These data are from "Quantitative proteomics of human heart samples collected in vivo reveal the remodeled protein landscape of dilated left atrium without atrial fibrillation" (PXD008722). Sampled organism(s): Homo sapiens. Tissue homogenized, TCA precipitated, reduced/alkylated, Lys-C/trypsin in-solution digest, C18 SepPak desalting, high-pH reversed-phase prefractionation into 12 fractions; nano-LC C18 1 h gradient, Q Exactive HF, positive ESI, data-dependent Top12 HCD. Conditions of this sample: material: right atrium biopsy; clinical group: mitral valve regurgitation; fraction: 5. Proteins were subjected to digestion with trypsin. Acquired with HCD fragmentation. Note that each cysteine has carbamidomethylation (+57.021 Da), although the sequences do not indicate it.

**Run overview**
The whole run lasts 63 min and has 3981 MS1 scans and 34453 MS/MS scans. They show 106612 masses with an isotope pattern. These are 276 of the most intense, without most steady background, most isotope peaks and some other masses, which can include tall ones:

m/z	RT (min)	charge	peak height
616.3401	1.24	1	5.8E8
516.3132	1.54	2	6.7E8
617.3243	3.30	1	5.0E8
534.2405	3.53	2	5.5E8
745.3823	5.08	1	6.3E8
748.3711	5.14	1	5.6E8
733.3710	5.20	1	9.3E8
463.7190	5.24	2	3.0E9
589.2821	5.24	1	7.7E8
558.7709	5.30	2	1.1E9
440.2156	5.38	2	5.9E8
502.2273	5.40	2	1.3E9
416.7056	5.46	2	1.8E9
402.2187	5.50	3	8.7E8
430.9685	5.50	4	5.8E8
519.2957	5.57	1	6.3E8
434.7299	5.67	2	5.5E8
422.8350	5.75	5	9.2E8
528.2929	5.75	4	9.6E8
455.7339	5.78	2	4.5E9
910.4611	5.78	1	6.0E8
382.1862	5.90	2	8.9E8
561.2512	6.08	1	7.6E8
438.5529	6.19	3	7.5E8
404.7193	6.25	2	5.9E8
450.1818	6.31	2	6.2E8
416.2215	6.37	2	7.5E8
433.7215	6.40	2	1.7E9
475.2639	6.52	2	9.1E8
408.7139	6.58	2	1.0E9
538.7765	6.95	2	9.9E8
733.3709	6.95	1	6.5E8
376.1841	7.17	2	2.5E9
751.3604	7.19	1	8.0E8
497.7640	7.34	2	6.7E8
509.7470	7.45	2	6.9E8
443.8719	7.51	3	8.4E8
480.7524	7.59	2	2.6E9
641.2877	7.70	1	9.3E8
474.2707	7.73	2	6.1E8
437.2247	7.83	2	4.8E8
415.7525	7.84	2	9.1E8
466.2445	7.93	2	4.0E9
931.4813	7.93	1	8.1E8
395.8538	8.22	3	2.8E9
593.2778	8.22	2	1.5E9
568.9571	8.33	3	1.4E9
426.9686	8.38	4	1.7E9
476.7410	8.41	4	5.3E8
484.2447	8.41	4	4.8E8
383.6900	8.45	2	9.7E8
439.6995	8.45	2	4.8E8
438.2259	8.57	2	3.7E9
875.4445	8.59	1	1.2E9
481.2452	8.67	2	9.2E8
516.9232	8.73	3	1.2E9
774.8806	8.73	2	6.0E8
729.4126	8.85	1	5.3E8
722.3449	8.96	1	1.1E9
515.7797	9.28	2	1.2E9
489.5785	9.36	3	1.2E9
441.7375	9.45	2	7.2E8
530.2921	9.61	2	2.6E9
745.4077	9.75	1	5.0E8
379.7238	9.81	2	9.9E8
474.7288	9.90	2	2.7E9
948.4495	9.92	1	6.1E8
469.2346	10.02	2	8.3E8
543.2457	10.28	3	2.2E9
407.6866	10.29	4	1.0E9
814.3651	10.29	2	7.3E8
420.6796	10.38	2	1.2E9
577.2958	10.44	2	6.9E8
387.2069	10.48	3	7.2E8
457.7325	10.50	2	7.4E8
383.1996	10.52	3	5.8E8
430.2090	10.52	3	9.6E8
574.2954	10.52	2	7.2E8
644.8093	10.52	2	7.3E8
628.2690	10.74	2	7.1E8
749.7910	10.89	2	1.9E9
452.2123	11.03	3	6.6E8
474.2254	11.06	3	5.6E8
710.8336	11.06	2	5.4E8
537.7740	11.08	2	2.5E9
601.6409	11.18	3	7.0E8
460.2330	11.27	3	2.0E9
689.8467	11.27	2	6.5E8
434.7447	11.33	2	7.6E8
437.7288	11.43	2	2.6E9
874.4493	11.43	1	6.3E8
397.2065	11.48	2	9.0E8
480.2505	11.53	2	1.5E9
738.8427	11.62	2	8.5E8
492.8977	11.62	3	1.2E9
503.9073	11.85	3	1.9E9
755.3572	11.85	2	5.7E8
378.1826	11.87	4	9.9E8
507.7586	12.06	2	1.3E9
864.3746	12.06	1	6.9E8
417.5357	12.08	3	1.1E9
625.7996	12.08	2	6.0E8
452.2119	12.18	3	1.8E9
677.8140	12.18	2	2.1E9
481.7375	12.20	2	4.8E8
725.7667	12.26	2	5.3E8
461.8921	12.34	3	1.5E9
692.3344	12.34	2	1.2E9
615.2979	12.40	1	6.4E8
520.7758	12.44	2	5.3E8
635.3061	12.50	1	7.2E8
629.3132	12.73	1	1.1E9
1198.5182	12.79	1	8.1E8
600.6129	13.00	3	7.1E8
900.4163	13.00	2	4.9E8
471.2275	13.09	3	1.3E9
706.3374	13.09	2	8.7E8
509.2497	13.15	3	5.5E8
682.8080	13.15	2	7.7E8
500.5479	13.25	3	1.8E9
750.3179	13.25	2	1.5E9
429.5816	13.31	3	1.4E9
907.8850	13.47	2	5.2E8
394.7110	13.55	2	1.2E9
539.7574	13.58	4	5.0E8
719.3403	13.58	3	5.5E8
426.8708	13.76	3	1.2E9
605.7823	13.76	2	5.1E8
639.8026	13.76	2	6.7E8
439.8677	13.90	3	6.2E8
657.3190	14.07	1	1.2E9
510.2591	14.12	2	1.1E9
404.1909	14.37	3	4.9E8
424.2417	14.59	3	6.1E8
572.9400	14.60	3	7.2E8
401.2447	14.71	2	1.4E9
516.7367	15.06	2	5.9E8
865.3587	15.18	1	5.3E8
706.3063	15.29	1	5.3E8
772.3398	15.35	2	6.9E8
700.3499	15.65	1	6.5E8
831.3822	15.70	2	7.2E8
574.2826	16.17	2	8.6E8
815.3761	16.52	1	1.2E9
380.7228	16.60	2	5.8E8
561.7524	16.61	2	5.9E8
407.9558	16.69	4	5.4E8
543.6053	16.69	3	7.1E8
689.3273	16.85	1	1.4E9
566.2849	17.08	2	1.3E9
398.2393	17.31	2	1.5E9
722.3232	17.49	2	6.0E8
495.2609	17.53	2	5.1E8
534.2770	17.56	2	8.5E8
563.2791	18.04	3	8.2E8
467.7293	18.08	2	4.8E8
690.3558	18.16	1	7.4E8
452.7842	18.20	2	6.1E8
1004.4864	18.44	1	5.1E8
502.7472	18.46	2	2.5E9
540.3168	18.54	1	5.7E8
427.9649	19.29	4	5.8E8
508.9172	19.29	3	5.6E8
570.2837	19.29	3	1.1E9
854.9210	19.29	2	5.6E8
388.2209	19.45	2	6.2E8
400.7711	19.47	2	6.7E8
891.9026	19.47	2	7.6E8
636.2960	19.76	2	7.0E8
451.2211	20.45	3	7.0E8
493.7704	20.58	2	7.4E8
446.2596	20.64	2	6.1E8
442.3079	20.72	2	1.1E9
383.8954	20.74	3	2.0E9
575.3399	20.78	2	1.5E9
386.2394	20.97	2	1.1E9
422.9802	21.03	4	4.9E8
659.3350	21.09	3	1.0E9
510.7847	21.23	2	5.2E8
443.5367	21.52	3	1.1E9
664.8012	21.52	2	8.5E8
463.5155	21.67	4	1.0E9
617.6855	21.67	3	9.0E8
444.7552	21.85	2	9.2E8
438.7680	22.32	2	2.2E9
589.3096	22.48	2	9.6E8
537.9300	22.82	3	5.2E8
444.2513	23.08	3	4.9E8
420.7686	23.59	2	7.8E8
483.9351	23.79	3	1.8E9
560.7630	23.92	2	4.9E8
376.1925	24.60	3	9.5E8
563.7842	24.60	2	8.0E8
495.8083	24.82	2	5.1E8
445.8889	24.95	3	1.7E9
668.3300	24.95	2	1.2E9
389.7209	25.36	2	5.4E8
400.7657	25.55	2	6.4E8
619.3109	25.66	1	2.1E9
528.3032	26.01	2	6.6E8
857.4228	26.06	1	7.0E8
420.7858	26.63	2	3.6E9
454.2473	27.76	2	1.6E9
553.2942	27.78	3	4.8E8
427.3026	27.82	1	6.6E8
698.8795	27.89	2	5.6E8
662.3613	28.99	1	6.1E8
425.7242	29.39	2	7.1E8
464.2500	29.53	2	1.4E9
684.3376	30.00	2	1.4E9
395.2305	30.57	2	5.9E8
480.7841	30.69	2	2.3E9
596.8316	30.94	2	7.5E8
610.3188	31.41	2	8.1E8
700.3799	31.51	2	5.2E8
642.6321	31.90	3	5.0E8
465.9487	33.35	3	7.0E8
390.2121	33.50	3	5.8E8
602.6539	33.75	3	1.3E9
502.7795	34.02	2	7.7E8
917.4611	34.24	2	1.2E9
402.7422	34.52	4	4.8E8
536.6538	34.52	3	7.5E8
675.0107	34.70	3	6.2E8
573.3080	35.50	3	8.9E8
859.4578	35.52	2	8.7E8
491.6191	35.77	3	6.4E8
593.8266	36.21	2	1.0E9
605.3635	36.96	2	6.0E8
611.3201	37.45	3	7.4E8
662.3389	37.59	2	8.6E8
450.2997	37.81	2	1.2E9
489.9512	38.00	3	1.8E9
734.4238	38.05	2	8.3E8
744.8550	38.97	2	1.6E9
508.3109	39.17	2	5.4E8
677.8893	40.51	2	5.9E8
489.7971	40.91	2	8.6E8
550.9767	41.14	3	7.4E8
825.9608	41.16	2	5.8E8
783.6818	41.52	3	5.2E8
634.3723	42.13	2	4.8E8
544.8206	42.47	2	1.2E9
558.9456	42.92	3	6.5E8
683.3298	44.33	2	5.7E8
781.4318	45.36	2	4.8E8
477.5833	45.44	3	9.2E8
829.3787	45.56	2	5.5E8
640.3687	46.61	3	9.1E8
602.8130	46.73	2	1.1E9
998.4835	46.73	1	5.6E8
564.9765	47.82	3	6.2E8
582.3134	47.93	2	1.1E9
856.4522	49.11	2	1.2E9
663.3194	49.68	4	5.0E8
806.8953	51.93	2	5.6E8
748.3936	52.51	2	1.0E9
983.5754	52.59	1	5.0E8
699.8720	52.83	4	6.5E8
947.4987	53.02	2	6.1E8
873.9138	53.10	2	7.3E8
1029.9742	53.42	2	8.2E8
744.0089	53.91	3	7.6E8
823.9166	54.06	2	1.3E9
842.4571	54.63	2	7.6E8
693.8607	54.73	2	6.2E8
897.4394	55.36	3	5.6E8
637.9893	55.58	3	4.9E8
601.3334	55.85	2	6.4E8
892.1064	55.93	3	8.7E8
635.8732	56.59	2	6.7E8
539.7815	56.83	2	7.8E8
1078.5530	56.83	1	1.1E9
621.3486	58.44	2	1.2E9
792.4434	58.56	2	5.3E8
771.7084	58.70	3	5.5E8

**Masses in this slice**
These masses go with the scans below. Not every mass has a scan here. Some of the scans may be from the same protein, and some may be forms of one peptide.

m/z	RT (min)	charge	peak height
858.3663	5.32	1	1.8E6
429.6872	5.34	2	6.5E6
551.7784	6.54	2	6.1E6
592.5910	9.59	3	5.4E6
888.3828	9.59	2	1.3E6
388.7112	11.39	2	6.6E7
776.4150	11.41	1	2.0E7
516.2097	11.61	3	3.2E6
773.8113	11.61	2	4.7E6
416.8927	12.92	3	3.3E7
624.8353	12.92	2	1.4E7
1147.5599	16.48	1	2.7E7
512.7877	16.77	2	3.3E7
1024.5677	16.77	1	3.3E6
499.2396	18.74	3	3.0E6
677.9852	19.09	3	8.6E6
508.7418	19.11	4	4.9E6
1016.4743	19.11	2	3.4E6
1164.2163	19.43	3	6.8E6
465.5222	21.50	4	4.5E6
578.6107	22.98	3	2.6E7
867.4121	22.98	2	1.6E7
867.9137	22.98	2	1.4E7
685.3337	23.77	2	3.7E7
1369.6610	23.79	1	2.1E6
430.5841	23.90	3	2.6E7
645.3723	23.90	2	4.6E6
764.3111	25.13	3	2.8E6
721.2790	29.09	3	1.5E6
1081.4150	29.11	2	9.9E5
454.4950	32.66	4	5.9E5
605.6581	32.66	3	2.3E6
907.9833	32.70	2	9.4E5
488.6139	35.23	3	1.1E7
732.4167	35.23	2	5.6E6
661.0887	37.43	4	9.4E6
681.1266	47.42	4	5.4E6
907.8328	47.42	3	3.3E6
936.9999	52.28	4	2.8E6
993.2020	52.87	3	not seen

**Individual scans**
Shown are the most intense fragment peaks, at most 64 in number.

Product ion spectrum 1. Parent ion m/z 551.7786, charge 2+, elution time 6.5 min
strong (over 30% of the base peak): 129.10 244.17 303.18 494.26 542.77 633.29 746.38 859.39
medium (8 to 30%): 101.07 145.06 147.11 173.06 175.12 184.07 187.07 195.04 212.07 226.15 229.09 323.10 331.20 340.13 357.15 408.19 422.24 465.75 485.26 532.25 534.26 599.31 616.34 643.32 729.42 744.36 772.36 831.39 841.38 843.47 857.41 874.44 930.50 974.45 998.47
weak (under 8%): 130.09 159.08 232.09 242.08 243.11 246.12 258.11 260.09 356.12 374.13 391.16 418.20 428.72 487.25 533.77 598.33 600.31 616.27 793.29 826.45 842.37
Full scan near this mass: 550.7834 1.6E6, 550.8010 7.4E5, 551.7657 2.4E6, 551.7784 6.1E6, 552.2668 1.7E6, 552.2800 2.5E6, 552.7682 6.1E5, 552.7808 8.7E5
Shortlist:
  DGSNIRESPK, 99%
Source protein: Titin (TTN, Q8WZ42)
Marked peaks: 494.26 = y9^2+; 859.39 = b8; 244.17 = y2; 542.77 = prec-H2O^2+; 129.10 = y1-H2O; 831.39 = a8; 744.36 = a7; 465.75 = y8^2+; 616.34 = y5; 843.47 = y7; 147.11 = y1; 226.15 = y2-H2O; 772.36 = b7; 841.38 = b8-H2O; 173.06 = b2; 331.20 = y3; 485.26 = y9-H2O^2+; 729.42 = y6; 422.24 = y7^2+; 930.50 = y8; 145.06 = a2; 643.32 = b6; 599.31 = y5-NH3; 374.13 = b4; 260.09 = b3; 826.45 = y7-NH3; 842.37 = b8-NH3; 130.09 = y1-NH3; 356.12 = b4-H2O; 242.08 = b3-H2O; 232.09 = a3; 598.33 = y5-H2O

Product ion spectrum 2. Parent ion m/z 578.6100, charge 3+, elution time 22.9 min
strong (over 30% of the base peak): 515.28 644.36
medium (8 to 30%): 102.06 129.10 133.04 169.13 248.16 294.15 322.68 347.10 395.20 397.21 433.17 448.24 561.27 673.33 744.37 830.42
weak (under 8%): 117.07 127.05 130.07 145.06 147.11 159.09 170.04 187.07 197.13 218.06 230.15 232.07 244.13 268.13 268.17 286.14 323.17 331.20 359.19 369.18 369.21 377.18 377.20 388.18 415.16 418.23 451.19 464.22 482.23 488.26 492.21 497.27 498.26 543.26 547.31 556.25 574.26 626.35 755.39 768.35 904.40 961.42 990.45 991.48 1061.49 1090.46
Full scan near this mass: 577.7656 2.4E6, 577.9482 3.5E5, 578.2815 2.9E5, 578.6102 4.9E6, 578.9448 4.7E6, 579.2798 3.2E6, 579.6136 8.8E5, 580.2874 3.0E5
Shortlist:
  GSDKWVACGEPVAETK, 99%
Source protein: Titin (TTN, Q8WZ42)
Marked peaks: 644.36 = y6; 322.68 = y6^2+; 448.24 = y4; 673.33 = b6; 133.04 = imm. C(cam); 830.42 = y8; 744.37 = b7; 248.16 = y2; 129.10 = y1-H2O; 397.21 = internal EPVA; 102.06 = imm. E; 169.13 = internal PV-CO; 347.10 = internal CGE; 547.31 = y5; 574.26 = b5; 232.07 = internal AC; 197.13 = internal PV; 268.17 = internal PVA; 187.07 = internal GE; 961.42 = b9; 147.11 = y1; 990.45 = y9; 218.06 = internal CG; 359.19 = y3-H2O; 388.18 = b4; 159.09 = imm. W; 230.15 = y2-H2O; 498.26 = internal PVAET; 626.35 = y6-H2O; 145.06 = b2; 904.40 = b8; 377.20 = y3; 244.13 = internal DK; 1090.46 = b10; 556.25 = b5-H2O; 1061.49 = y10; 755.39 = y7-H2O; 117.07 = a2; 127.05 = b2-H2O

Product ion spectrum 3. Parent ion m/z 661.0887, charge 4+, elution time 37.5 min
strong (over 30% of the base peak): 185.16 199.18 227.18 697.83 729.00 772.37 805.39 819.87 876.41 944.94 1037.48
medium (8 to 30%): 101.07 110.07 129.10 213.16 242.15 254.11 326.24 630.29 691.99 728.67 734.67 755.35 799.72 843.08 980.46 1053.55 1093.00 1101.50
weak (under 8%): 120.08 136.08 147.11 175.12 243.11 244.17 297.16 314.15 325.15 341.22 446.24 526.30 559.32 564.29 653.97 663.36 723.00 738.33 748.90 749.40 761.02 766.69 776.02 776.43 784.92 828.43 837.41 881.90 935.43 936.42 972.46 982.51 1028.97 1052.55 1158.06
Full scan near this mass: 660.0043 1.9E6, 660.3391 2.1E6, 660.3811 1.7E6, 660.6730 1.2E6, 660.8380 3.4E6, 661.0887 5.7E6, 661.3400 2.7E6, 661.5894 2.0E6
Shortlist:
  ILVIQNAHLEDAGNYNCRLPSSR picked at isotope +1, 99%
Source protein: Titin (TTN, Q8WZ42)
Marked peaks: 199.18 = a2; 227.18 = b2; 876.41 = y15^2+; 944.94 = y16^2+; 772.37 = y20^3+; 697.83 = y12^2+; 805.39 = y21^3+; 819.87 = y14^2+; 1037.48 = y18^2+; 185.16 = internal LV-CO; 980.46 = y17^2+; 1101.50 = y19^2+; 734.67 = y19^3+; 213.16 = internal LV; 755.35 = y13^2+; 630.29 = y16^3+; 1093.00 = y19-NH3^2+; 691.99 = y18^3+; 843.08 = y22^3+; 326.24 = b3; 242.15 = internal IQ; 110.07 = imm. H; 101.07 = imm. Q; 175.12 = y1; 446.24 = y4; 936.42 = y16-NH3^2+; 341.22 = internal VIQ; 243.11 = internal QN; 559.32 = y5; 314.15 = internal QNA; 136.08 = imm. Y; 1028.97 = y18-NH3^2+; 1158.06 = y20^2+; 972.46 = y8-NH3; 653.97 = y17^3+

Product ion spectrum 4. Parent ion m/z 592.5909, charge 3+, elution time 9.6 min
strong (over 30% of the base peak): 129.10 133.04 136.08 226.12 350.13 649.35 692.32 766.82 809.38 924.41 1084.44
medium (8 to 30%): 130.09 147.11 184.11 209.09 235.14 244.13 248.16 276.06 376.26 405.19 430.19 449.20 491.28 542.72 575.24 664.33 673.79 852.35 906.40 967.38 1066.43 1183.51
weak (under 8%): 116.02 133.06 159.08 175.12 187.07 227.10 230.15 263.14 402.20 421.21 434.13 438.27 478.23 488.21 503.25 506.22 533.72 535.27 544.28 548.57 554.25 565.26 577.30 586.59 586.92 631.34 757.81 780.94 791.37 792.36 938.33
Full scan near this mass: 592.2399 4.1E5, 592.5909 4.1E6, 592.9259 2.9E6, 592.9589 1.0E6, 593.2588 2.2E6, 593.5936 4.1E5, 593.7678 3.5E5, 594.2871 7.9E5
Shortlist:
  DKGEYVCDCGTDKTK, 99%
Source protein: Titin (TTN, Q8WZ42)
Marked peaks: 129.10 = y1-H2O; 1084.44 = y9; 133.04 = imm. C(cam); 649.35 = y6; 924.41 = y8; 766.82 = y13^2+; 809.38 = y7; 692.32 = b6; 136.08 = imm. Y; 226.12 = b2-H2O; 350.13 = internal GEY; 542.72 = y9^2+; 276.06 = internal CD; 405.19 = y7^2+; 376.26 = y3; 430.19 = b4; 673.79 = y11^2+; 244.13 = b2; 147.11 = y1; 248.16 = y2; 967.38 = b8; 491.28 = y4; 235.14 = internal YV-CO; 1066.43 = y9-H2O; 1183.51 = y10; 449.20 = internal GEYV; 130.09 = y1-NH3; 664.33 = a6; 906.40 = y8-H2O; 852.35 = b7; 575.24 = b5-H2O; 554.25 = y14^3+; 631.34 = y6-H2O; 586.92 = prec-NH3^3+; 792.36 = y7-NH3; 187.07 = internal GE; 533.72 = y9-H2O^2+; 791.37 = y7-H2O; 402.20 = a4; 757.81 = y13-H2O^2+; 227.10 = b2-NH3; 434.13 = internal DCGT; 230.15 = y2-H2O; 159.08 = internal GT; 586.59 = prec-H2O^3+; 478.23 = internal KGEY; 263.14 = internal YV

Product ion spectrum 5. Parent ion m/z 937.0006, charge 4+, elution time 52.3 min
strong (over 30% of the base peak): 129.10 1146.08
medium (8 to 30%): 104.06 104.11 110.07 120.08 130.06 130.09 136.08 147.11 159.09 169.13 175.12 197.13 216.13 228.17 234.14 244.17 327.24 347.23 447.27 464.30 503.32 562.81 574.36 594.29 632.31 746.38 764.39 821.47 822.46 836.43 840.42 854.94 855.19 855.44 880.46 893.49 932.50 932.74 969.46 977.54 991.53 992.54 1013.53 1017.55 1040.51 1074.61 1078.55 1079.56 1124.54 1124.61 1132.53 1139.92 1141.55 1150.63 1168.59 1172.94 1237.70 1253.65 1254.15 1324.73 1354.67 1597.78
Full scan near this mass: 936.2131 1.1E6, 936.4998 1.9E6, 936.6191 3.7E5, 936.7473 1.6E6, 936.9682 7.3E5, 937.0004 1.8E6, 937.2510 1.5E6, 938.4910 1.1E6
Shortlist:
  VKVHELAAEFISKPQNLEILEGEKAEFVCSISK picked at isotope +2, 99%
Source protein: Titin (TTN, Q8WZ42)
Marked peaks: 129.10 = y1-H2O; 1146.08 = y20^2+; 110.07 = imm. H; 120.08 = imm. F; 216.13 = y2-H2O; 1040.51 = y9; 147.11 = y1; 234.14 = y2; 1254.15 = y22^2+ M+1; 977.54 = b9; 447.27 = b4-NH3; 1168.59 = y10; 347.23 = y3; 855.44 = y15^2+; 1237.70 = b11; 855.19 = y30^4+ M+1; 228.17 = b2; 594.29 = y5; 1354.67 = y12; 1124.61 = b10; 130.09 = y1-NH3; 764.39 = y20^3+; 1017.55 = b18^2+; 327.24 = b3; 1253.65 = y22^2+; 969.46 = y8; 562.81 = b10^2+; 464.30 = b4; 854.94 = y30^4+; 840.42 = y7; 1324.73 = b12

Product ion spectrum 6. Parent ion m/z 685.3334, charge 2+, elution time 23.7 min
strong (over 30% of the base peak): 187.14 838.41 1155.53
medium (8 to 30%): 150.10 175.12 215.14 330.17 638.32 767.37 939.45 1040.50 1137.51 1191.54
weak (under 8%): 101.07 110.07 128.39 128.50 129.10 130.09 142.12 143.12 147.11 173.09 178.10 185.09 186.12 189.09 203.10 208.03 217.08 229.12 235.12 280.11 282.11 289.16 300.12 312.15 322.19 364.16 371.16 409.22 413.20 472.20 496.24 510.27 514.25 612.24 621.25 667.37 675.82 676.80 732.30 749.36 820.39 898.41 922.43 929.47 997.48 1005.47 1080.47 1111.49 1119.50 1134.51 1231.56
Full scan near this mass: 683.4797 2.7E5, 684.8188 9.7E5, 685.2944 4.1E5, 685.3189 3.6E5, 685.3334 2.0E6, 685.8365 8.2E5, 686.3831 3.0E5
Shortlist:
  TIDTTAEQTSFR, 99%
Source protein: Titin (TTN, Q8WZ42)
Marked peaks: 187.14 = a2; 1155.53 = y10; 838.41 = y7; 1040.50 = y9; 939.45 = y8; 767.37 = y6; 215.14 = b2; 638.32 = y5; 1137.51 = y10-H2O; 330.17 = b3; 175.12 = y1; 510.27 = y4; 101.07 = imm. Q; 409.22 = y3; 217.08 = internal DT; 312.15 = b3-H2O; 229.12 = internal ID; 203.10 = internal TT; 514.25 = b5-H2O; 185.09 = internal TT-H2O; 413.20 = b4-H2O; 322.19 = y2; 189.09 = internal TS; 749.36 = y6-H2O; 922.43 = y8-NH3; 173.09 = internal TA; 820.39 = y7-H2O

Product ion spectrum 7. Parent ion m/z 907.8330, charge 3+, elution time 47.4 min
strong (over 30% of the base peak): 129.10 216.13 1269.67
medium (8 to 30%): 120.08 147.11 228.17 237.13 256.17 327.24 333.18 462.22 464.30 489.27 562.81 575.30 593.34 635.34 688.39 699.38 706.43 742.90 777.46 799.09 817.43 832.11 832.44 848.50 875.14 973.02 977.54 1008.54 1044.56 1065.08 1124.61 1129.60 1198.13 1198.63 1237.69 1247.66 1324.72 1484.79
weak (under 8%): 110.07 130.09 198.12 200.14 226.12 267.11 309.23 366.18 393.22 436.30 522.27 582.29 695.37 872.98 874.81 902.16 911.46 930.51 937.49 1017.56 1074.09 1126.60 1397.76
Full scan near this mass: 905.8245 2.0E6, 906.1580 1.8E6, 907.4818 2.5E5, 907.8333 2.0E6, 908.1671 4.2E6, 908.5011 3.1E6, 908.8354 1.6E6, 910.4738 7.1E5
Shortlist:
  VKVHELAAEFISKPQNLEILEGEK, 99%
Source protein: Titin (TTN, Q8WZ42)
Marked peaks: 1269.67 = y11; 129.10 = y1-H2O; 216.13 = internal SK; 1198.63 = y21^2+ M+1; 635.34 = y11^2+; 1124.61 = b10; 1237.69 = b11; 799.09 = y21^3+; 333.18 = y3; 1129.60 = y20^2+; 1198.13 = y21^2+; 977.54 = b9; 1065.08 = y19^2+; 832.44 = y22^3+ M+1; 1484.79 = y13; 1008.54 = y18^2+; 228.17 = b2; 575.30 = y5; 1324.72 = b12; 1247.66 = y22^2+; 562.81 = b10^2+; 462.22 = y4; 1044.56 = y9; 327.24 = b3; 875.14 = y23^3+ M+1; 147.11 = y1; 120.08 = imm. F; 464.30 = b4; 593.34 = b5; 973.02 = y17^2+; 688.39 = y6; 706.43 = b6; 256.17 = internal LAA; 832.11 = y22^3+; 237.13 = internal VH; 699.38 = y12^2+; 777.46 = b7; 489.27 = b9^2+; 817.43 = y7; 848.50 = b8; 742.90 = y13^2+; 110.07 = imm. H; 937.49 = y16^2+; 267.11 = internal HE; 1017.56 = b18^2+; 872.98 = y15^2+; 366.18 = internal VHE; 309.23 = b3-H2O; 874.81 = y23^3+; 930.51 = y8; 1397.76 = y12; 198.12 = internal PQ-CO; 436.30 = a4; 130.09 = y1-NH3; 582.29 = internal PQNLE; 1074.09 = b19^2+; 226.12 = internal PQ; 695.37 = internal PQNLEI

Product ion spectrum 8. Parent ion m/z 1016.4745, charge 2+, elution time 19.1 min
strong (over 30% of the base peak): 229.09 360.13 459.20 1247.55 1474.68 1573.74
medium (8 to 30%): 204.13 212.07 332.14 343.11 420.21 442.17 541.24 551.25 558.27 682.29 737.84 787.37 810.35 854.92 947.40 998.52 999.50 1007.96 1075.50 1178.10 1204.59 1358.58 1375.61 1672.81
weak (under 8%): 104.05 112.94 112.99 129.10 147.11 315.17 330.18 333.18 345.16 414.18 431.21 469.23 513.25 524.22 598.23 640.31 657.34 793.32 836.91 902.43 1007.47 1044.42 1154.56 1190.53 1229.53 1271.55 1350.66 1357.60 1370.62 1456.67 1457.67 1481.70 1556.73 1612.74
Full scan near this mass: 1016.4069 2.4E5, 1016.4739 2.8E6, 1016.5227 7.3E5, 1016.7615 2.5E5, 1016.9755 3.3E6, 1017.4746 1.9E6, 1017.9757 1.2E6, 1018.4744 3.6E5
Shortlist:
  NNMVVVQGDKHQMMSEGK, 99%
Source protein: Titin (TTN, Q8WZ42)
Marked peaks: 360.13 = b3; 229.09 = b2; 459.20 = b4; 1474.68 = y13; 1573.74 = y14; 1247.55 = y11; 558.27 = b5; 1358.58 = y12-NH3; 1007.96 = prec-NH3^2+; 947.40 = y8; 1075.50 = y9; 1375.61 = y12; 420.21 = y4; 541.24 = b5-NH3; 682.29 = y6; 551.25 = y5; 442.17 = b4-NH3; 332.14 = a3; 343.11 = b3-NH3; 787.37 = y14^2+; 204.13 = y2; 810.35 = y7; 737.84 = y13^2+; 212.07 = b2-NH3; 1672.81 = y15; 1204.59 = b11-H2O; 836.91 = y15^2+; 657.34 = b6; 902.43 = y16^2+; 640.31 = b6-NH3; 129.10 = y1-H2O; 1357.60 = y12-H2O; 1190.53 = y10; 431.21 = a4; 333.18 = y3; 1350.66 = b12; 793.32 = y7-NH3; 104.05 = imm. M; 1457.67 = y13-H2O M+1; 1007.47 = prec-H2O^2+; 1612.74 = b14; 1481.70 = b13; 345.16 = internal NMV; 315.17 = y3-H2O; 1456.67 = y13-H2O; 1229.53 = y11-H2O; 147.11 = y1; 330.18 = internal MVV

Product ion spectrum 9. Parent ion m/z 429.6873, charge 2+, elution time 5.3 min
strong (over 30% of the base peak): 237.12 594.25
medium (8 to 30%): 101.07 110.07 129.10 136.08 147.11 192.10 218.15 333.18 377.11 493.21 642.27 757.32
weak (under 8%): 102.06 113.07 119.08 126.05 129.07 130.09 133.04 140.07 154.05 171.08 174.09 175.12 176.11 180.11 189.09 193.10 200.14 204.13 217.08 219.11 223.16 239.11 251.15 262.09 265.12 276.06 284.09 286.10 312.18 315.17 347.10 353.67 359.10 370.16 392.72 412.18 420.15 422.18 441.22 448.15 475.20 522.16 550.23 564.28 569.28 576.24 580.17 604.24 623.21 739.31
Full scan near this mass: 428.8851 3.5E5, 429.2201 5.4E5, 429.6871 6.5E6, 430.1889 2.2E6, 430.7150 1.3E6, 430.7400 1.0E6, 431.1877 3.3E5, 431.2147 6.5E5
Shortlist:
  TYTCDAK, 99%
Source protein: Titin (TTN, Q8WZ42)
Marked peaks: 237.12 = a2; 594.25 = y5; 218.15 = y2; 136.08 = imm. Y; 129.10 = y1-H2O; 377.11 = internal TCD; 493.21 = y4; 333.18 = y3; 147.11 = y1; 757.32 = y6; 130.09 = y1-NH3; 265.12 = b2; 262.09 = internal TC; 448.15 = internal TCDA; 276.06 = internal CD; 739.31 = y6-H2O; 347.10 = internal CDA; 576.24 = y5-H2O; 200.14 = y2-H2O; 623.21 = b5-H2O; 370.16 = y6-H2O^2+; 133.04 = imm. C(cam); 359.10 = internal TCD-H2O; 315.17 = y3-H2O; 475.20 = y4-H2O

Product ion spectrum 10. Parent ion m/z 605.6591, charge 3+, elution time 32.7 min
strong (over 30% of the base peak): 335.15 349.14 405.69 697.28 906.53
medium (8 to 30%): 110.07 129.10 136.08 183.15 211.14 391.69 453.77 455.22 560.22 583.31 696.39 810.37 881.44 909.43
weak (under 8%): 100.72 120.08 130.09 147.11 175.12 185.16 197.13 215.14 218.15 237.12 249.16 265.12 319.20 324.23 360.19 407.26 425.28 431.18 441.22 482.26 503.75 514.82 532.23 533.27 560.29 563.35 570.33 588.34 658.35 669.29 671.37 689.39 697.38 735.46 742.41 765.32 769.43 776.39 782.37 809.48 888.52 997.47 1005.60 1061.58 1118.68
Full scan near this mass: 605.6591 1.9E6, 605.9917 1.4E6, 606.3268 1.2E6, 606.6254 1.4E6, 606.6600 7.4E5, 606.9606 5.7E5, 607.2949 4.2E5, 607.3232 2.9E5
Shortlist:
  RCNEHLVPILTYTAK, 99%
Source protein: Titin (TTN, Q8WZ42)
Marked peaks: 349.14 = b5^2+; 906.53 = y8; 405.69 = b6^2+; 697.28 = b5; 560.22 = b4; 110.07 = imm. H; 909.43 = b7; 696.39 = y6; 129.10 = y1-H2O; 183.15 = internal PI-CO; 881.44 = a7; 136.08 = imm. Y; 455.22 = b7^2+; 453.77 = y8^2+; 810.37 = b6; 583.31 = y5; 211.14 = internal PI; 809.48 = y7; 1005.60 = y9; 147.11 = y1; 482.26 = y4; 324.23 = internal PIL; 319.20 = y3; 425.28 = internal PILT; 782.37 = a6; 130.09 = y1-NH3; 218.15 = y2; 888.52 = y8-H2O; 560.29 = b9^2+; 532.23 = a4; 658.35 = b11-H2O^2+; 689.39 = internal PILTYT; 588.34 = internal PILTY; 215.14 = internal LT; 1118.68 = y10; 431.18 = b3; 669.29 = a5; 265.12 = internal TY; 503.75 = b8^2+; 237.12 = internal TY-CO; 197.13 = internal VP

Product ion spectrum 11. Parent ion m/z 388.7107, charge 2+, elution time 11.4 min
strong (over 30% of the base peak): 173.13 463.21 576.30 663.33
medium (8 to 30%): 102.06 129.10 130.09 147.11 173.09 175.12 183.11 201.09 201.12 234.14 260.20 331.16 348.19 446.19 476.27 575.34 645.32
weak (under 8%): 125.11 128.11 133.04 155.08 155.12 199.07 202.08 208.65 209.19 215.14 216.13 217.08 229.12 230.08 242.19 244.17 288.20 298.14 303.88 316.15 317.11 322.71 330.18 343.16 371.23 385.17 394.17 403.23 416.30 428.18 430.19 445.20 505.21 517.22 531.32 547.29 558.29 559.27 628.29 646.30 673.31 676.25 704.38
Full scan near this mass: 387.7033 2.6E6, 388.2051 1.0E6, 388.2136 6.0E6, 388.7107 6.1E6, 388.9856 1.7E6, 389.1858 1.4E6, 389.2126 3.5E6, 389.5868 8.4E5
Shortlist:
  LSIDNSK, 99%
Source protein: Titin (TTN, Q8WZ42)
Marked peaks: 663.33 = y6; 576.30 = y5; 463.21 = y4; 173.13 = a2; 348.19 = y3; 201.12 = b2; 129.10 = y1-H2O; 147.11 = y1; 234.14 = y2; 645.32 = y6-H2O; 183.11 = b2-H2O; 446.19 = y4-NH3; 130.09 = y1-NH3; 331.16 = y3-NH3; 646.30 = y6-NH3; 316.15 = internal SID; 298.14 = internal SID-H2O; 317.11 = internal DNS; 445.20 = y4-H2O; 230.08 = internal DN; 216.13 = y2-H2O; 202.08 = internal NS; 229.12 = internal ID; 430.19 = internal SIDN; 559.27 = y5-NH3; 558.29 = y5-H2O; 343.16 = internal IDN; 330.18 = y3-H2O

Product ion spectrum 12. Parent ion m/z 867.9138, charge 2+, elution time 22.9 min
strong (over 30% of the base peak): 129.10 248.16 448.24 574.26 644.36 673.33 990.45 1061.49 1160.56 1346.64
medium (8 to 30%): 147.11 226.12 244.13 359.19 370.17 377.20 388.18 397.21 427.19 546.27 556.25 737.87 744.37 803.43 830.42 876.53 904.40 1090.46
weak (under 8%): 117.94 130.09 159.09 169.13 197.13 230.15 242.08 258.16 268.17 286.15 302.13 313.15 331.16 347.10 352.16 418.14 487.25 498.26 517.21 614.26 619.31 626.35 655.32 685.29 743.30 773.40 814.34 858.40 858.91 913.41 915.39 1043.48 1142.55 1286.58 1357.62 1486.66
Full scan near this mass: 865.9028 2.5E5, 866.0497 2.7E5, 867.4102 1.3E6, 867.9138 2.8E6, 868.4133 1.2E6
Shortlist:
  GSDKWVACGEPVAETK picked at isotope +1, 99%
Source protein: Titin (TTN, Q8WZ42)
Marked peaks: 1061.49 = y10; 129.10 = y1-H2O; 644.36 = y6; 1160.56 = y11; 574.26 = b5; 673.33 = b6; 990.45 = y9; 1346.64 = y12; 248.16 = y2; 448.24 = y4; 388.18 = b4; 244.13 = internal DK; 830.42 = y8; 370.17 = b4-H2O; 556.25 = b5-H2O; 1090.46 = b10; 546.27 = a5; 744.37 = b7; 147.11 = y1; 359.19 = y3-H2O; 397.21 = internal EPVA; 377.20 = y3; 737.87 = y13^2+; 904.40 = b8; 858.91 = prec-H2O^2+ M+1; 1486.66 = b14; 655.32 = b6-H2O; 130.09 = y1-NH3; 1043.48 = y10-H2O; 498.26 = internal PVAET; 418.14 = internal ACGE; 1286.58 = b12; 268.17 = internal PVA; 169.13 = internal PV-CO; 230.15 = y2-H2O; 197.13 = internal PV; 258.16 = internal WV-CO; 242.08 = b3-H2O; 626.35 = y6-H2O; 858.40 = prec-H2O^2+; 313.15 = internal SDK-H2O; 773.40 = y7; 347.10 = internal CGE; 302.13 = internal AET; 1357.62 = b13; 159.09 = imm. W; 331.16 = internal SDK; 286.15 = internal WV; 1142.55 = y11-H2O

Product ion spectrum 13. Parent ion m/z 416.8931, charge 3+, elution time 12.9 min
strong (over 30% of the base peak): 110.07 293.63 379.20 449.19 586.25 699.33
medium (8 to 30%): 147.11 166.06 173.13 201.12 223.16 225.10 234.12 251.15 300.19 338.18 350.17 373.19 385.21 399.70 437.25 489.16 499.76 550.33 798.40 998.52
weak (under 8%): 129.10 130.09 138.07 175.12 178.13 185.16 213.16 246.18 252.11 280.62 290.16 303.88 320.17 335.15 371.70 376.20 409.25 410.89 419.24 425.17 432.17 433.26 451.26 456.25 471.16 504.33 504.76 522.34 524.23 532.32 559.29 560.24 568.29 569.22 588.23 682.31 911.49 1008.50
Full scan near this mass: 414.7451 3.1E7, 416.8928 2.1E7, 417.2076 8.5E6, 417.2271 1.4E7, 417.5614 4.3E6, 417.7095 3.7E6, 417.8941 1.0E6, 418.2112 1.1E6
Shortlist:
  IHSLVLHNCR, 99%
Source protein: Titin (TTN, Q8WZ42)
Marked peaks: 110.07 = imm. H; 586.25 = y4; 449.19 = y3; 699.33 = y5; 379.20 = y9^3+; 293.63 = y4^2+; 251.15 = b2; 201.12 = internal SL; 798.40 = y6; 173.13 = internal SL-CO; 499.76 = y8^2+; 350.17 = y5^2+; 437.25 = internal HSLV; 550.33 = b5; 225.10 = y3^2+; 223.16 = a2; 300.19 = internal SLV; 399.70 = y6^2+; 338.18 = b3; 998.52 = y8; 335.15 = y2; 911.49 = y7; 175.12 = y1; 432.17 = y3-NH3; 532.32 = b5-H2O; 559.29 = y9-H2O^2+; 185.16 = internal LV-CO; 569.22 = y4-NH3; 320.17 = b3-H2O; 568.29 = y9^2+; 522.34 = a5; 456.25 = y7^2+; 433.26 = b4-H2O; 451.26 = b4; 682.31 = y5-NH3; 252.11 = internal HN; 213.16 = internal LV; 410.89 = prec-H2O^3+

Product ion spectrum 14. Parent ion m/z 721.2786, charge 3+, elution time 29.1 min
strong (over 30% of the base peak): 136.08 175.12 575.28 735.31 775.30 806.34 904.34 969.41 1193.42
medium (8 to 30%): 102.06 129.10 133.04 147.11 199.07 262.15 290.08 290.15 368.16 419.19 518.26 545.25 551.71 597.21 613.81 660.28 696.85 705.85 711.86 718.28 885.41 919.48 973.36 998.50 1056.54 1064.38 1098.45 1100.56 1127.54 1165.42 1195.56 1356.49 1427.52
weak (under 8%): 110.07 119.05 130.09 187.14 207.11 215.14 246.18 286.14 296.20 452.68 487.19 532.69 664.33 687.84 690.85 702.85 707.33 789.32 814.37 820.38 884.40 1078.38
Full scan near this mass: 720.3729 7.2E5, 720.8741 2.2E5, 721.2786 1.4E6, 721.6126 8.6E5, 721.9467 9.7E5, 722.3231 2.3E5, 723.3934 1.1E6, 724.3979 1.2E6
Shortlist:
  DCRLDDECEYACGVEDR, 99%
Source protein: Titin (TTN, Q8WZ42)
Marked peaks: 806.34 = y7; 735.31 = y6; 1193.42 = b9; 136.08 = imm. Y; 575.28 = y5; 969.41 = y8; 904.34 = b7; 175.12 = y1; 775.30 = b6; 133.04 = imm. C(cam); 102.06 = imm. E; 419.19 = y3; 1064.38 = b8; 660.28 = b5; 368.16 = y6^2+; 1098.45 = y9; 1427.52 = b11; 290.15 = y2; 1165.42 = a9; 290.08 = internal EC; 718.28 = y6-NH3; 518.26 = y4; 545.25 = b4; 597.21 = b9^2+; 1356.49 = b10; 452.68 = b7^2+; 789.32 = y7-NH3; 286.14 = internal GVE; 532.69 = b8^2+

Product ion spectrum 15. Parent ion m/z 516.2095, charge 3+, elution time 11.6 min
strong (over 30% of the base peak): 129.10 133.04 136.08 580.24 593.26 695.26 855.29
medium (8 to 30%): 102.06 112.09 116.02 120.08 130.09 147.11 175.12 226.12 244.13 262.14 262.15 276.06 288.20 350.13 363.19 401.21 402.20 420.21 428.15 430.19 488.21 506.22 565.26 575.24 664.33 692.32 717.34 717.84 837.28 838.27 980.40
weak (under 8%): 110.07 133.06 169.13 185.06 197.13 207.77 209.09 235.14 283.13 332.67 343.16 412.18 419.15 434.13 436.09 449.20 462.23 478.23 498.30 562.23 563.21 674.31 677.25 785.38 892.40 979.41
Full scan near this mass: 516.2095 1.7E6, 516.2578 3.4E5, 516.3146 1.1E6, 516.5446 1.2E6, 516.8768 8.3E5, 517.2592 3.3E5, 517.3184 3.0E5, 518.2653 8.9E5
Relative to scan 4, the neutral mass is about 229.14 Da lighter. Shared peaks include that scan's b2, b4, b6 and y1. Moved by the same mass: that scan's y4 to 262.14 (y2 here), y6 to 420.21 (y4 here), y7 to 580.24 (y5 here), y8 to 695.26 (y6 here), y9 to 855.29 (y7 here).
Shortlist:
  DKGEYVCDCGTDK, 99%
Source protein: Titin (TTN, Q8WZ42)
Marked peaks: 855.29 = y7; 593.26 = b5; 695.26 = y6; 129.10 = y1-H2O; 133.04 = imm. C(cam); 580.24 = y5; 136.08 = imm. Y; 420.21 = y4; 147.11 = y1; 430.19 = b4; 692.32 = b6; 276.06 = internal CD; 565.26 = a5; 130.09 = y1-NH3; 262.14 = y2; 575.24 = b5-H2O; 226.12 = b2-H2O; 350.13 = internal GEY; 837.28 = y7-H2O; 838.27 = y7-NH3; 402.20 = y4-H2O; 244.13 = b2; 428.15 = y7^2+; 664.33 = a6; 363.19 = y3; 102.06 = imm. E; 434.13 = internal DCGT; 478.23 = internal KGEY; 436.09 = internal CDC; 677.25 = y6-H2O; 419.15 = y7-H2O^2+; 674.31 = b6-H2O; 412.18 = b4-H2O; 562.23 = y5-H2O; 563.21 = y5-NH3; 449.20 = internal GEYV

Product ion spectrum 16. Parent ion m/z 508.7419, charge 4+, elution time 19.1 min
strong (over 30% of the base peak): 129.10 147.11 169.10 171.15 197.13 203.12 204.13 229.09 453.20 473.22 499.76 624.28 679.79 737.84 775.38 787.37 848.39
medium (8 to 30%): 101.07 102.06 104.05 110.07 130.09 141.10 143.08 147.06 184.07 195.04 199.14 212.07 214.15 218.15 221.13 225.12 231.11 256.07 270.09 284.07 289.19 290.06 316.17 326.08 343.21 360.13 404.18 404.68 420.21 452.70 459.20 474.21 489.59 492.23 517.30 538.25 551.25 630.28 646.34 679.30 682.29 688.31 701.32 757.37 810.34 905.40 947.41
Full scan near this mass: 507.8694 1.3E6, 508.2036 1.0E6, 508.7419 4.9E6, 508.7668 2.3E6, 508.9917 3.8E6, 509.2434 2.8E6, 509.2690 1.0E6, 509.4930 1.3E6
Same neutral mass as scan 8, in a different charge state and at about the same time. Recurring here: scan 8's y2, y4, y5, y6, y7, y8, y13^2+ and y14^2+.
Shortlist:
  NNMVVVQGDKHQMMSEGK, 99%
Source protein: Titin (TTN, Q8WZ42)
Marked peaks: 679.79 = y12-NH3^2+; 129.10 = y1-H2O; 737.84 = y13^2+; 624.28 = y11^2+; 204.13 = y2; 147.11 = y1; 229.09 = b2; 787.37 = y14^2+; 679.30 = y12-H2O^2+; 110.07 = imm. H; 688.31 = y12^2+; 947.41 = y8; 104.05 = imm. M; 420.21 = y4; 130.09 = y1-NH3; 682.29 = y6; 551.25 = y5; 538.25 = y9^2+; 810.34 = y7; 212.07 = b2-NH3; 492.23 = y13^3+; 101.07 = imm. Q; 360.13 = b3; 459.20 = b4; 102.06 = imm. E; 474.21 = y8^2+
Likely also present: QLEEDIAAK, 2+, precursor 508.77. Ions: 218.15 = y2; 289.19 = y3; 517.30 = y5; 646.34 = y6; 775.38 = y7

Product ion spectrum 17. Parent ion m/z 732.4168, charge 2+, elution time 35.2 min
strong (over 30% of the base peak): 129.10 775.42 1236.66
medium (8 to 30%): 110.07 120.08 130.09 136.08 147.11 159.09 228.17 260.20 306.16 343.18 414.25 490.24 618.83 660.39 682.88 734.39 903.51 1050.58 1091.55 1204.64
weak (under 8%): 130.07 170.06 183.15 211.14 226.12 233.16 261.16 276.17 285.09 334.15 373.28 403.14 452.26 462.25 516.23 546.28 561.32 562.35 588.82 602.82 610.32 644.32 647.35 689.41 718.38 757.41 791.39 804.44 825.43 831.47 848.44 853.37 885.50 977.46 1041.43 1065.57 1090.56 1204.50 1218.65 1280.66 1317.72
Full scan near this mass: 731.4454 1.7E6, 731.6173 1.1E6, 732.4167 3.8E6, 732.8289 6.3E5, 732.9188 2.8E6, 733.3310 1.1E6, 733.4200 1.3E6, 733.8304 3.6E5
Shortlist:
  VKWFKN(deam)GTEILK, 99%
Source protein: Titin (TTN, Q8WZ42)
Marked peaks: 129.10 = y1-H2O; 775.42 = y7; 1236.66 = y10; 1050.58 = y9; 903.51 = y8; 618.83 = y10^2+; 228.17 = b2; 147.11 = y1; 414.25 = b3; 260.20 = y2; 660.39 = y6; 159.09 = imm. W; 682.88 = y11^2+; 1204.64 = b10; 130.09 = y1-NH3; 1091.55 = b9; 120.08 = imm. F; 306.16 = internal WF-CO; 1317.72 = b11; 757.41 = y7-H2O; 689.41 = b5; 561.32 = b4; 373.28 = y3; 334.15 = internal WF; 462.25 = internal KWF; 602.82 = b10^2+; 610.32 = y10-NH3^2+; 211.14 = b2-NH3; 1218.65 = y10-H2O; 885.50 = y8-H2O; 276.17 = internal FK; 546.28 = b9^2+; 452.26 = y8^2+; 403.14 = internal N(deam)GTE; 804.44 = b6

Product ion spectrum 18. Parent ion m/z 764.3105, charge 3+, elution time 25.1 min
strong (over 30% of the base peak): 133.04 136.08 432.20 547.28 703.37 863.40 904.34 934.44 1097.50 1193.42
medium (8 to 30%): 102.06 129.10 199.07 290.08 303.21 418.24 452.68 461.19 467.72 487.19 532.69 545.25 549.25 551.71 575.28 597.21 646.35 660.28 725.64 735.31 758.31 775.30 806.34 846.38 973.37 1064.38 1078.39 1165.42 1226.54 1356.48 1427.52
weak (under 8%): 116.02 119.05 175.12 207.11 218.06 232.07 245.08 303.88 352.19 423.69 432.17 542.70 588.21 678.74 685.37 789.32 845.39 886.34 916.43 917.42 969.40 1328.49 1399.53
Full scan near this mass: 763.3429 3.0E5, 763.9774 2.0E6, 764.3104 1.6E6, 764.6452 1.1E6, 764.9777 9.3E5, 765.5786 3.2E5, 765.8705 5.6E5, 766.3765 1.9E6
Shortlist:
  DCRLDDECEYACGVEDRK picked at isotope +1, 99%
Source protein: Titin (TTN, Q8WZ42)
Marked peaks: 863.40 = y7; 136.08 = imm. Y; 1193.42 = b9; 934.44 = y8; 703.37 = y6; 904.34 = b7; 1097.50 = y9; 133.04 = imm. C(cam); 547.28 = y4; 432.20 = y7^2+; 775.30 = b6; 303.21 = y2; 1064.38 = b8; 1427.52 = b11; 102.06 = imm. E; 660.28 = b5; 597.21 = b9^2+; 467.72 = y8^2+; 1356.48 = b10; 418.24 = y3; 549.25 = y9^2+; 646.35 = y5; 290.08 = internal EC; 725.64 = y17^3+; 1165.42 = a9; 532.69 = b8^2+; 1226.54 = y10; 846.38 = y7-NH3; 452.68 = b7^2+; 758.31 = y12^2+; 545.25 = b4; 129.10 = y1-H2O; 352.19 = y6^2+; 678.74 = b10^2+; 1399.53 = a11; 423.69 = y7-NH3^2+; 1328.49 = a10; 245.08 = internal DE; 845.39 = y7-H2O; 685.37 = y6-H2O; 232.07 = internal AC; 432.17 = b3; 588.21 = b9-H2O^2+; 886.34 = b7-H2O; 218.06 = internal CG; 917.42 = y8-NH3; 916.43 = y8-H2O

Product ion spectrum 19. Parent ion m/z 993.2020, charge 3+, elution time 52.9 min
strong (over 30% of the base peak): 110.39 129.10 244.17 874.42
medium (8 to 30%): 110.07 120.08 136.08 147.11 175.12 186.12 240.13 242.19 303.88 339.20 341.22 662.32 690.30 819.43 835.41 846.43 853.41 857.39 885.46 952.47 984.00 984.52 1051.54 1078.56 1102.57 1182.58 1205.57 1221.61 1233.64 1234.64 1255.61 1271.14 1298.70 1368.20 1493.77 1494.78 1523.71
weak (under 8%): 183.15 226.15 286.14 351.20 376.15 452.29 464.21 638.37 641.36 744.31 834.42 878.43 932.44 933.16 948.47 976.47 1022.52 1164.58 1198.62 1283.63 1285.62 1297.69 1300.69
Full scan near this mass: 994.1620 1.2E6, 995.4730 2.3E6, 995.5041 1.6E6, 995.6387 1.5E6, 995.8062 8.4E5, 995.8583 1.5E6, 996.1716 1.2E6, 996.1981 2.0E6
Shortlist:
  IKTADQDLVVDVGKPLTMVVPYDAYPK picked at isotope +2, 99%
Source protein: Titin (TTN, Q8WZ42)
Marked peaks: 129.10 = y1-H2O; 244.17 = y2; 1494.78 = y13 M+1; 853.41 = y7; 1493.77 = y13; 136.08 = imm. Y; 1298.70 = b12 M+1; 984.52 = b9; 147.11 = y1; 952.47 = y8; 885.46 = b8; 835.41 = y7-H2O; 242.19 = b2; 1051.54 = y9; 1182.58 = y10; 1198.62 = b11; 1297.69 = b12; 1164.58 = y10-H2O; 376.15 = internal PYD; 226.15 = y2-H2O; 641.36 = internal PLTMVV; 1283.63 = y11

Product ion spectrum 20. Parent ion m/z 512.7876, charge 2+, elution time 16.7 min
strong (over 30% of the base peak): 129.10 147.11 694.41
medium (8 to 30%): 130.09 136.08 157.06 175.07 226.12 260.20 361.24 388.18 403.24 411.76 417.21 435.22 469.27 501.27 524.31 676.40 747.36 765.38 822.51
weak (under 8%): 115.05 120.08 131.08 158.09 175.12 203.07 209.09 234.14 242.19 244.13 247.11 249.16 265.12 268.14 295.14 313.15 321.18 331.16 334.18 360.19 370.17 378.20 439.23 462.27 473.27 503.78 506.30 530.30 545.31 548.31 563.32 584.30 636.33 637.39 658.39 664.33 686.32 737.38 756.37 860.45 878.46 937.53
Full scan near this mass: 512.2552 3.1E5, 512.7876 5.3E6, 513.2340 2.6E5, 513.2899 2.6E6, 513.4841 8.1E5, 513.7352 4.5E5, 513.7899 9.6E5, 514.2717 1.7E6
Shortlist:
  SDKGIYTLK, 99%
Source protein: Titin (TTN, Q8WZ42)
Marked peaks: 129.10 = y1-H2O; 694.41 = y6; 147.11 = y1; 130.09 = y1-NH3; 411.76 = y7^2+; 524.31 = y4; 136.08 = imm. Y; 822.51 = y7; 260.20 = y2; 403.24 = y7-NH3^2+; 361.24 = y3; 765.38 = b7; 175.07 = a2; 747.36 = b7-H2O; 501.27 = b5; 676.40 = y6-H2O; 435.22 = internal GIYT; 469.27 = y8^2+; 388.18 = b4; 203.07 = b2; 244.13 = internal DK; 664.33 = b6; 503.78 = prec-H2O^2+; 637.39 = y5; 473.27 = a5; 360.19 = internal IYT-H2O; 370.17 = b4-H2O; 334.18 = internal GIY; 313.15 = b3-H2O; 636.33 = a6; 242.19 = y2-H2O; 247.11 = internal YT-H2O; 878.46 = b8; 265.12 = internal YT; 331.16 = b3; 506.30 = y4-H2O; 737.38 = a7; 462.27 = internal KGIY; 860.45 = b8-H2O; 937.53 = y8; 378.20 = internal IYT

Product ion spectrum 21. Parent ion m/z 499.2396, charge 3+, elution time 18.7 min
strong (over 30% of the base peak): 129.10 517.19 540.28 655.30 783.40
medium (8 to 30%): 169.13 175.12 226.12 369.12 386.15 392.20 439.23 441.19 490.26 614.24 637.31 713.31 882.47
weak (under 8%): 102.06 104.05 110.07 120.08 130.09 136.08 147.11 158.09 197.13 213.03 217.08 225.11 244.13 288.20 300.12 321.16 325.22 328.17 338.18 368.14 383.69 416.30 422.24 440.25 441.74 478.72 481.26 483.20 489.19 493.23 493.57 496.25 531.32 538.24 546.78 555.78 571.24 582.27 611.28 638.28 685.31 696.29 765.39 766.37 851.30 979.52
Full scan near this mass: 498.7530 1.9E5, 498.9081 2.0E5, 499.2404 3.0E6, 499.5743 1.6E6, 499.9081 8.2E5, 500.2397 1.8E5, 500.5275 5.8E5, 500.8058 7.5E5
Shortlist:
  CN(-nh3)KMPVKDTTYR, 75%
Source protein: Titin (TTN, Q8WZ42), if the peptide is right
Marked peaks: 655.30 = y5; 783.40 = y6; 517.19 = b4; 540.28 = y4; 369.12 = b3-NH3; 490.26 = y8^2+; 614.24 = b5; 713.31 = b6; 392.20 = y6^2+; 169.13 = internal PV-CO; 439.23 = y3; 226.12 = internal N(-nh3)K; 175.12 = y1; 386.15 = b3; 882.47 = y7; 555.78 = y9^2+; 493.57 = prec-NH3^3+; 685.31 = a6; 338.18 = y2; 197.13 = internal PV; 383.69 = y6-NH3^2+; 979.52 = y8; 478.72 = b8^2+; 136.08 = imm. Y; 321.16 = y2-NH3; 104.05 = imm. M; 328.17 = internal MPV; 765.39 = y6-H2O; 493.23 = prec-H2O^3+; 481.26 = y8-H2O^2+; 368.14 = b3-H2O; 217.08 = internal DT; 440.25 = internal PVKD; 766.37 = y6-NH3; 489.19 = a4; 696.29 = b6-NH3; 244.13 = internal KD; 325.22 = internal PVK; 638.28 = y5-NH3; 441.74 = y7^2+; 158.09 = y1-NH3; 546.78 = y9-H2O^2+

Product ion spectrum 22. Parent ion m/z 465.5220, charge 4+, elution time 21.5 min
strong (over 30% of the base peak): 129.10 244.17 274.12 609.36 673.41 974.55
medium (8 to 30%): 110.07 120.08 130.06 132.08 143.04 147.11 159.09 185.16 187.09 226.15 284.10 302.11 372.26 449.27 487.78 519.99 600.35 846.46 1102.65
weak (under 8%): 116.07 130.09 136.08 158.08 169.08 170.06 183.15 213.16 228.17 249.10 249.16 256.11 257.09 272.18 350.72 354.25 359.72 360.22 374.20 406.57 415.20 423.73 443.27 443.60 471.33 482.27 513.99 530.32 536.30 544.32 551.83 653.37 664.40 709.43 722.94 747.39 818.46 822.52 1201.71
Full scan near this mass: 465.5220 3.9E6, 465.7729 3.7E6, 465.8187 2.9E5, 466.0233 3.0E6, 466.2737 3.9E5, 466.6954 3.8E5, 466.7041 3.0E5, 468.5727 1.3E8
Shortlist:
  DWLVKPIRDQHVKPK, 99%
Source protein: Titin (TTN, Q8WZ42)
Marked peaks: 129.10 = y1-H2O; 609.36 = y10^2+; 274.12 = a2; 244.17 = y2; 673.41 = y11^2+; 302.11 = b2; 185.16 = internal LV-CO; 226.15 = y2-H2O; 600.35 = y10-H2O^2+; 284.10 = b2-H2O; 519.99 = y13^3+; 449.27 = y11^3+; 1102.65 = y9-H2O; 372.26 = y3; 159.09 = imm. W; 147.11 = y1; 110.07 = imm. H; 722.94 = y12^2+; 551.83 = y9-H2O^2+; 228.17 = internal VK; 747.39 = internal PIRDQH; 213.16 = internal LV; 664.40 = y11-H2O^2+; 415.20 = b3; 471.33 = y4; 354.25 = y3-H2O; 130.09 = y1-NH3; 360.22 = y6-NH3^2+; 406.57 = y10^3+

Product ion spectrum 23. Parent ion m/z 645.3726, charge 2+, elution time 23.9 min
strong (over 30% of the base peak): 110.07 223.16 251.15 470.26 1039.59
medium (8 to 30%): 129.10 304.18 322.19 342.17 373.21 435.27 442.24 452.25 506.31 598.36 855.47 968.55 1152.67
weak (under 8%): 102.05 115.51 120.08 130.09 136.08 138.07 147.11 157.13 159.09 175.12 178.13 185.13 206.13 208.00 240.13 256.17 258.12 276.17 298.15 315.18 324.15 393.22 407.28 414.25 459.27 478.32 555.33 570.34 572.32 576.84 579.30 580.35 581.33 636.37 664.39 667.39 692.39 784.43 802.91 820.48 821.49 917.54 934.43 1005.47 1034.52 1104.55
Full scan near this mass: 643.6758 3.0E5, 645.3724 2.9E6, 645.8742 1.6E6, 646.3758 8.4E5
Shortlist:
  HIAIAWKPPEK, 99%
Source protein: Titin (TTN, Q8WZ42)
Marked peaks: 470.26 = y4; 223.16 = a2; 1039.59 = y9; 251.15 = b2; 110.07 = imm. H; 129.10 = y1-H2O; 304.18 = b3-H2O; 855.47 = y7; 322.19 = b3; 968.55 = y8; 452.25 = y4-H2O; 506.31 = b5; 435.27 = b4; 598.36 = y5; 373.21 = y3; 1152.67 = y10; 442.24 = internal AIAW; 784.43 = y6; 315.18 = internal WK; 159.09 = imm. W; 692.39 = b6; 185.13 = internal IA; 820.48 = b7; 147.11 = y1; 256.17 = internal AIA; 157.13 = internal IA-CO; 407.28 = a4; 664.39 = a6; 258.12 = internal AW; 130.09 = y1-NH3; 572.32 = b10^2+; 478.32 = a5; 581.33 = y5-NH3; 324.15 = internal PPE; 576.84 = y10^2+; 459.27 = b8^2+; 102.05 = imm. E; 636.37 = prec-H2O^2+; 580.35 = y5-H2O; 917.54 = b8

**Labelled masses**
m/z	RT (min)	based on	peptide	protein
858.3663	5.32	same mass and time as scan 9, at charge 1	TYTCDAK	TTN
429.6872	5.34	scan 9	TYTCDAK	TTN
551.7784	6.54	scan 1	DGSNIRESPK	TTN
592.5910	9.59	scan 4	DKGEYVCDCGTDKTK	TTN
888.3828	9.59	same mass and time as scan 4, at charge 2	DKGEYVCDCGTDKTK	TTN
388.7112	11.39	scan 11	LSIDNSK	TTN
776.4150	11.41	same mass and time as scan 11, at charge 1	LSIDNSK	TTN
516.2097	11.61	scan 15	DKGEYVCDCGTDK	TTN
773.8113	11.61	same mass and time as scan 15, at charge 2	DKGEYVCDCGTDK	TTN
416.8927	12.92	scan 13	IHSLVLHNCR	TTN
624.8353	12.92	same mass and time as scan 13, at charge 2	IHSLVLHNCR	TTN
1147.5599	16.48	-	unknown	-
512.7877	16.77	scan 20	SDKGIYTLK	TTN
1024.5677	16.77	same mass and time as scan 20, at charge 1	SDKGIYTLK	TTN
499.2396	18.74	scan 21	CN(-nh3)KMPVKDTTYR (uncertain)	TTN, if the peptide is right
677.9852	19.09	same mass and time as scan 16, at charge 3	NNMVVVQGDKHQMMSEGK	TTN
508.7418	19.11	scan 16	NNMVVVQGDKHQMMSEGK	TTN
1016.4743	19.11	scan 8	NNMVVVQGDKHQMMSEGK	TTN
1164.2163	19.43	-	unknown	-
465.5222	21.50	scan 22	DWLVKPIRDQHVKPK	TTN
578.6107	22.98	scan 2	GSDKWVACGEPVAETK	TTN
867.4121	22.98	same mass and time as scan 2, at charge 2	GSDKWVACGEPVAETK	TTN
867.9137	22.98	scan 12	GSDKWVACGEPVAETK picked at isotope +1	TTN
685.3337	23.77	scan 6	TIDTTAEQTSFR	TTN
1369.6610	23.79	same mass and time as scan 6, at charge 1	TIDTTAEQTSFR	TTN
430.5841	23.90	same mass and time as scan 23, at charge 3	HIAIAWKPPEK	TTN
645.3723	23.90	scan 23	HIAIAWKPPEK	TTN
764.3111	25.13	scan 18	DCRLDDECEYACGVEDRK picked at isotope +1	TTN
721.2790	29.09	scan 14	DCRLDDECEYACGVEDR	TTN
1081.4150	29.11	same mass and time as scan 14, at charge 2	DCRLDDECEYACGVEDR	TTN
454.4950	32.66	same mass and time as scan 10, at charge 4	RCNEHLVPILTYTAK	TTN
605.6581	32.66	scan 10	RCNEHLVPILTYTAK	TTN
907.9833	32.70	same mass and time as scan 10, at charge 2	RCNEHLVPILTYTAK	TTN
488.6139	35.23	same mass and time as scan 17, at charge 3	VKWFKN(deam)GTEILK	TTN
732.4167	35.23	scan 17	VKWFKN(deam)GTEILK	TTN
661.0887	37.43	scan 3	ILVIQNAHLEDAGNYNCRLPSSR picked at isotope +1	TTN
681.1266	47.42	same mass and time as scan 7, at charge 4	VKVHELAAEFISKPQNLEILEGEK	TTN
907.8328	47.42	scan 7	VKVHELAAEFISKPQNLEILEGEK	TTN
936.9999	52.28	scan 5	VKVHELAAEFISKPQNLEILEGEKAEFVCSISK picked at isotope +2	TTN
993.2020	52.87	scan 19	IKTADQDLVVDVGKPLTMVVPYDAYPK picked at isotope +2	TTN

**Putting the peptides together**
- Scans 1, 2, 3, 4, 5, 6, 7, 8, 9, 10, 11, 12, 13, 14, 15, 16, 17, 18, 19, 20, 22 and 23: 20 peptides of Titin (TTN, Q8WZ42). These scans cover residues 12081-12090, 12233-12247, 12654-12668, 13087-13096, 13242-13253, 13280-13286, 13445-13467, 13472-13504, 13810-13827, 13874-13891, 13929-13955, 13971-13982, 14387-14395, 14557-14572, 15227-15237, 15555-15569 and 15681-15687 of its 34350 residues. Scan 21 may belong here too.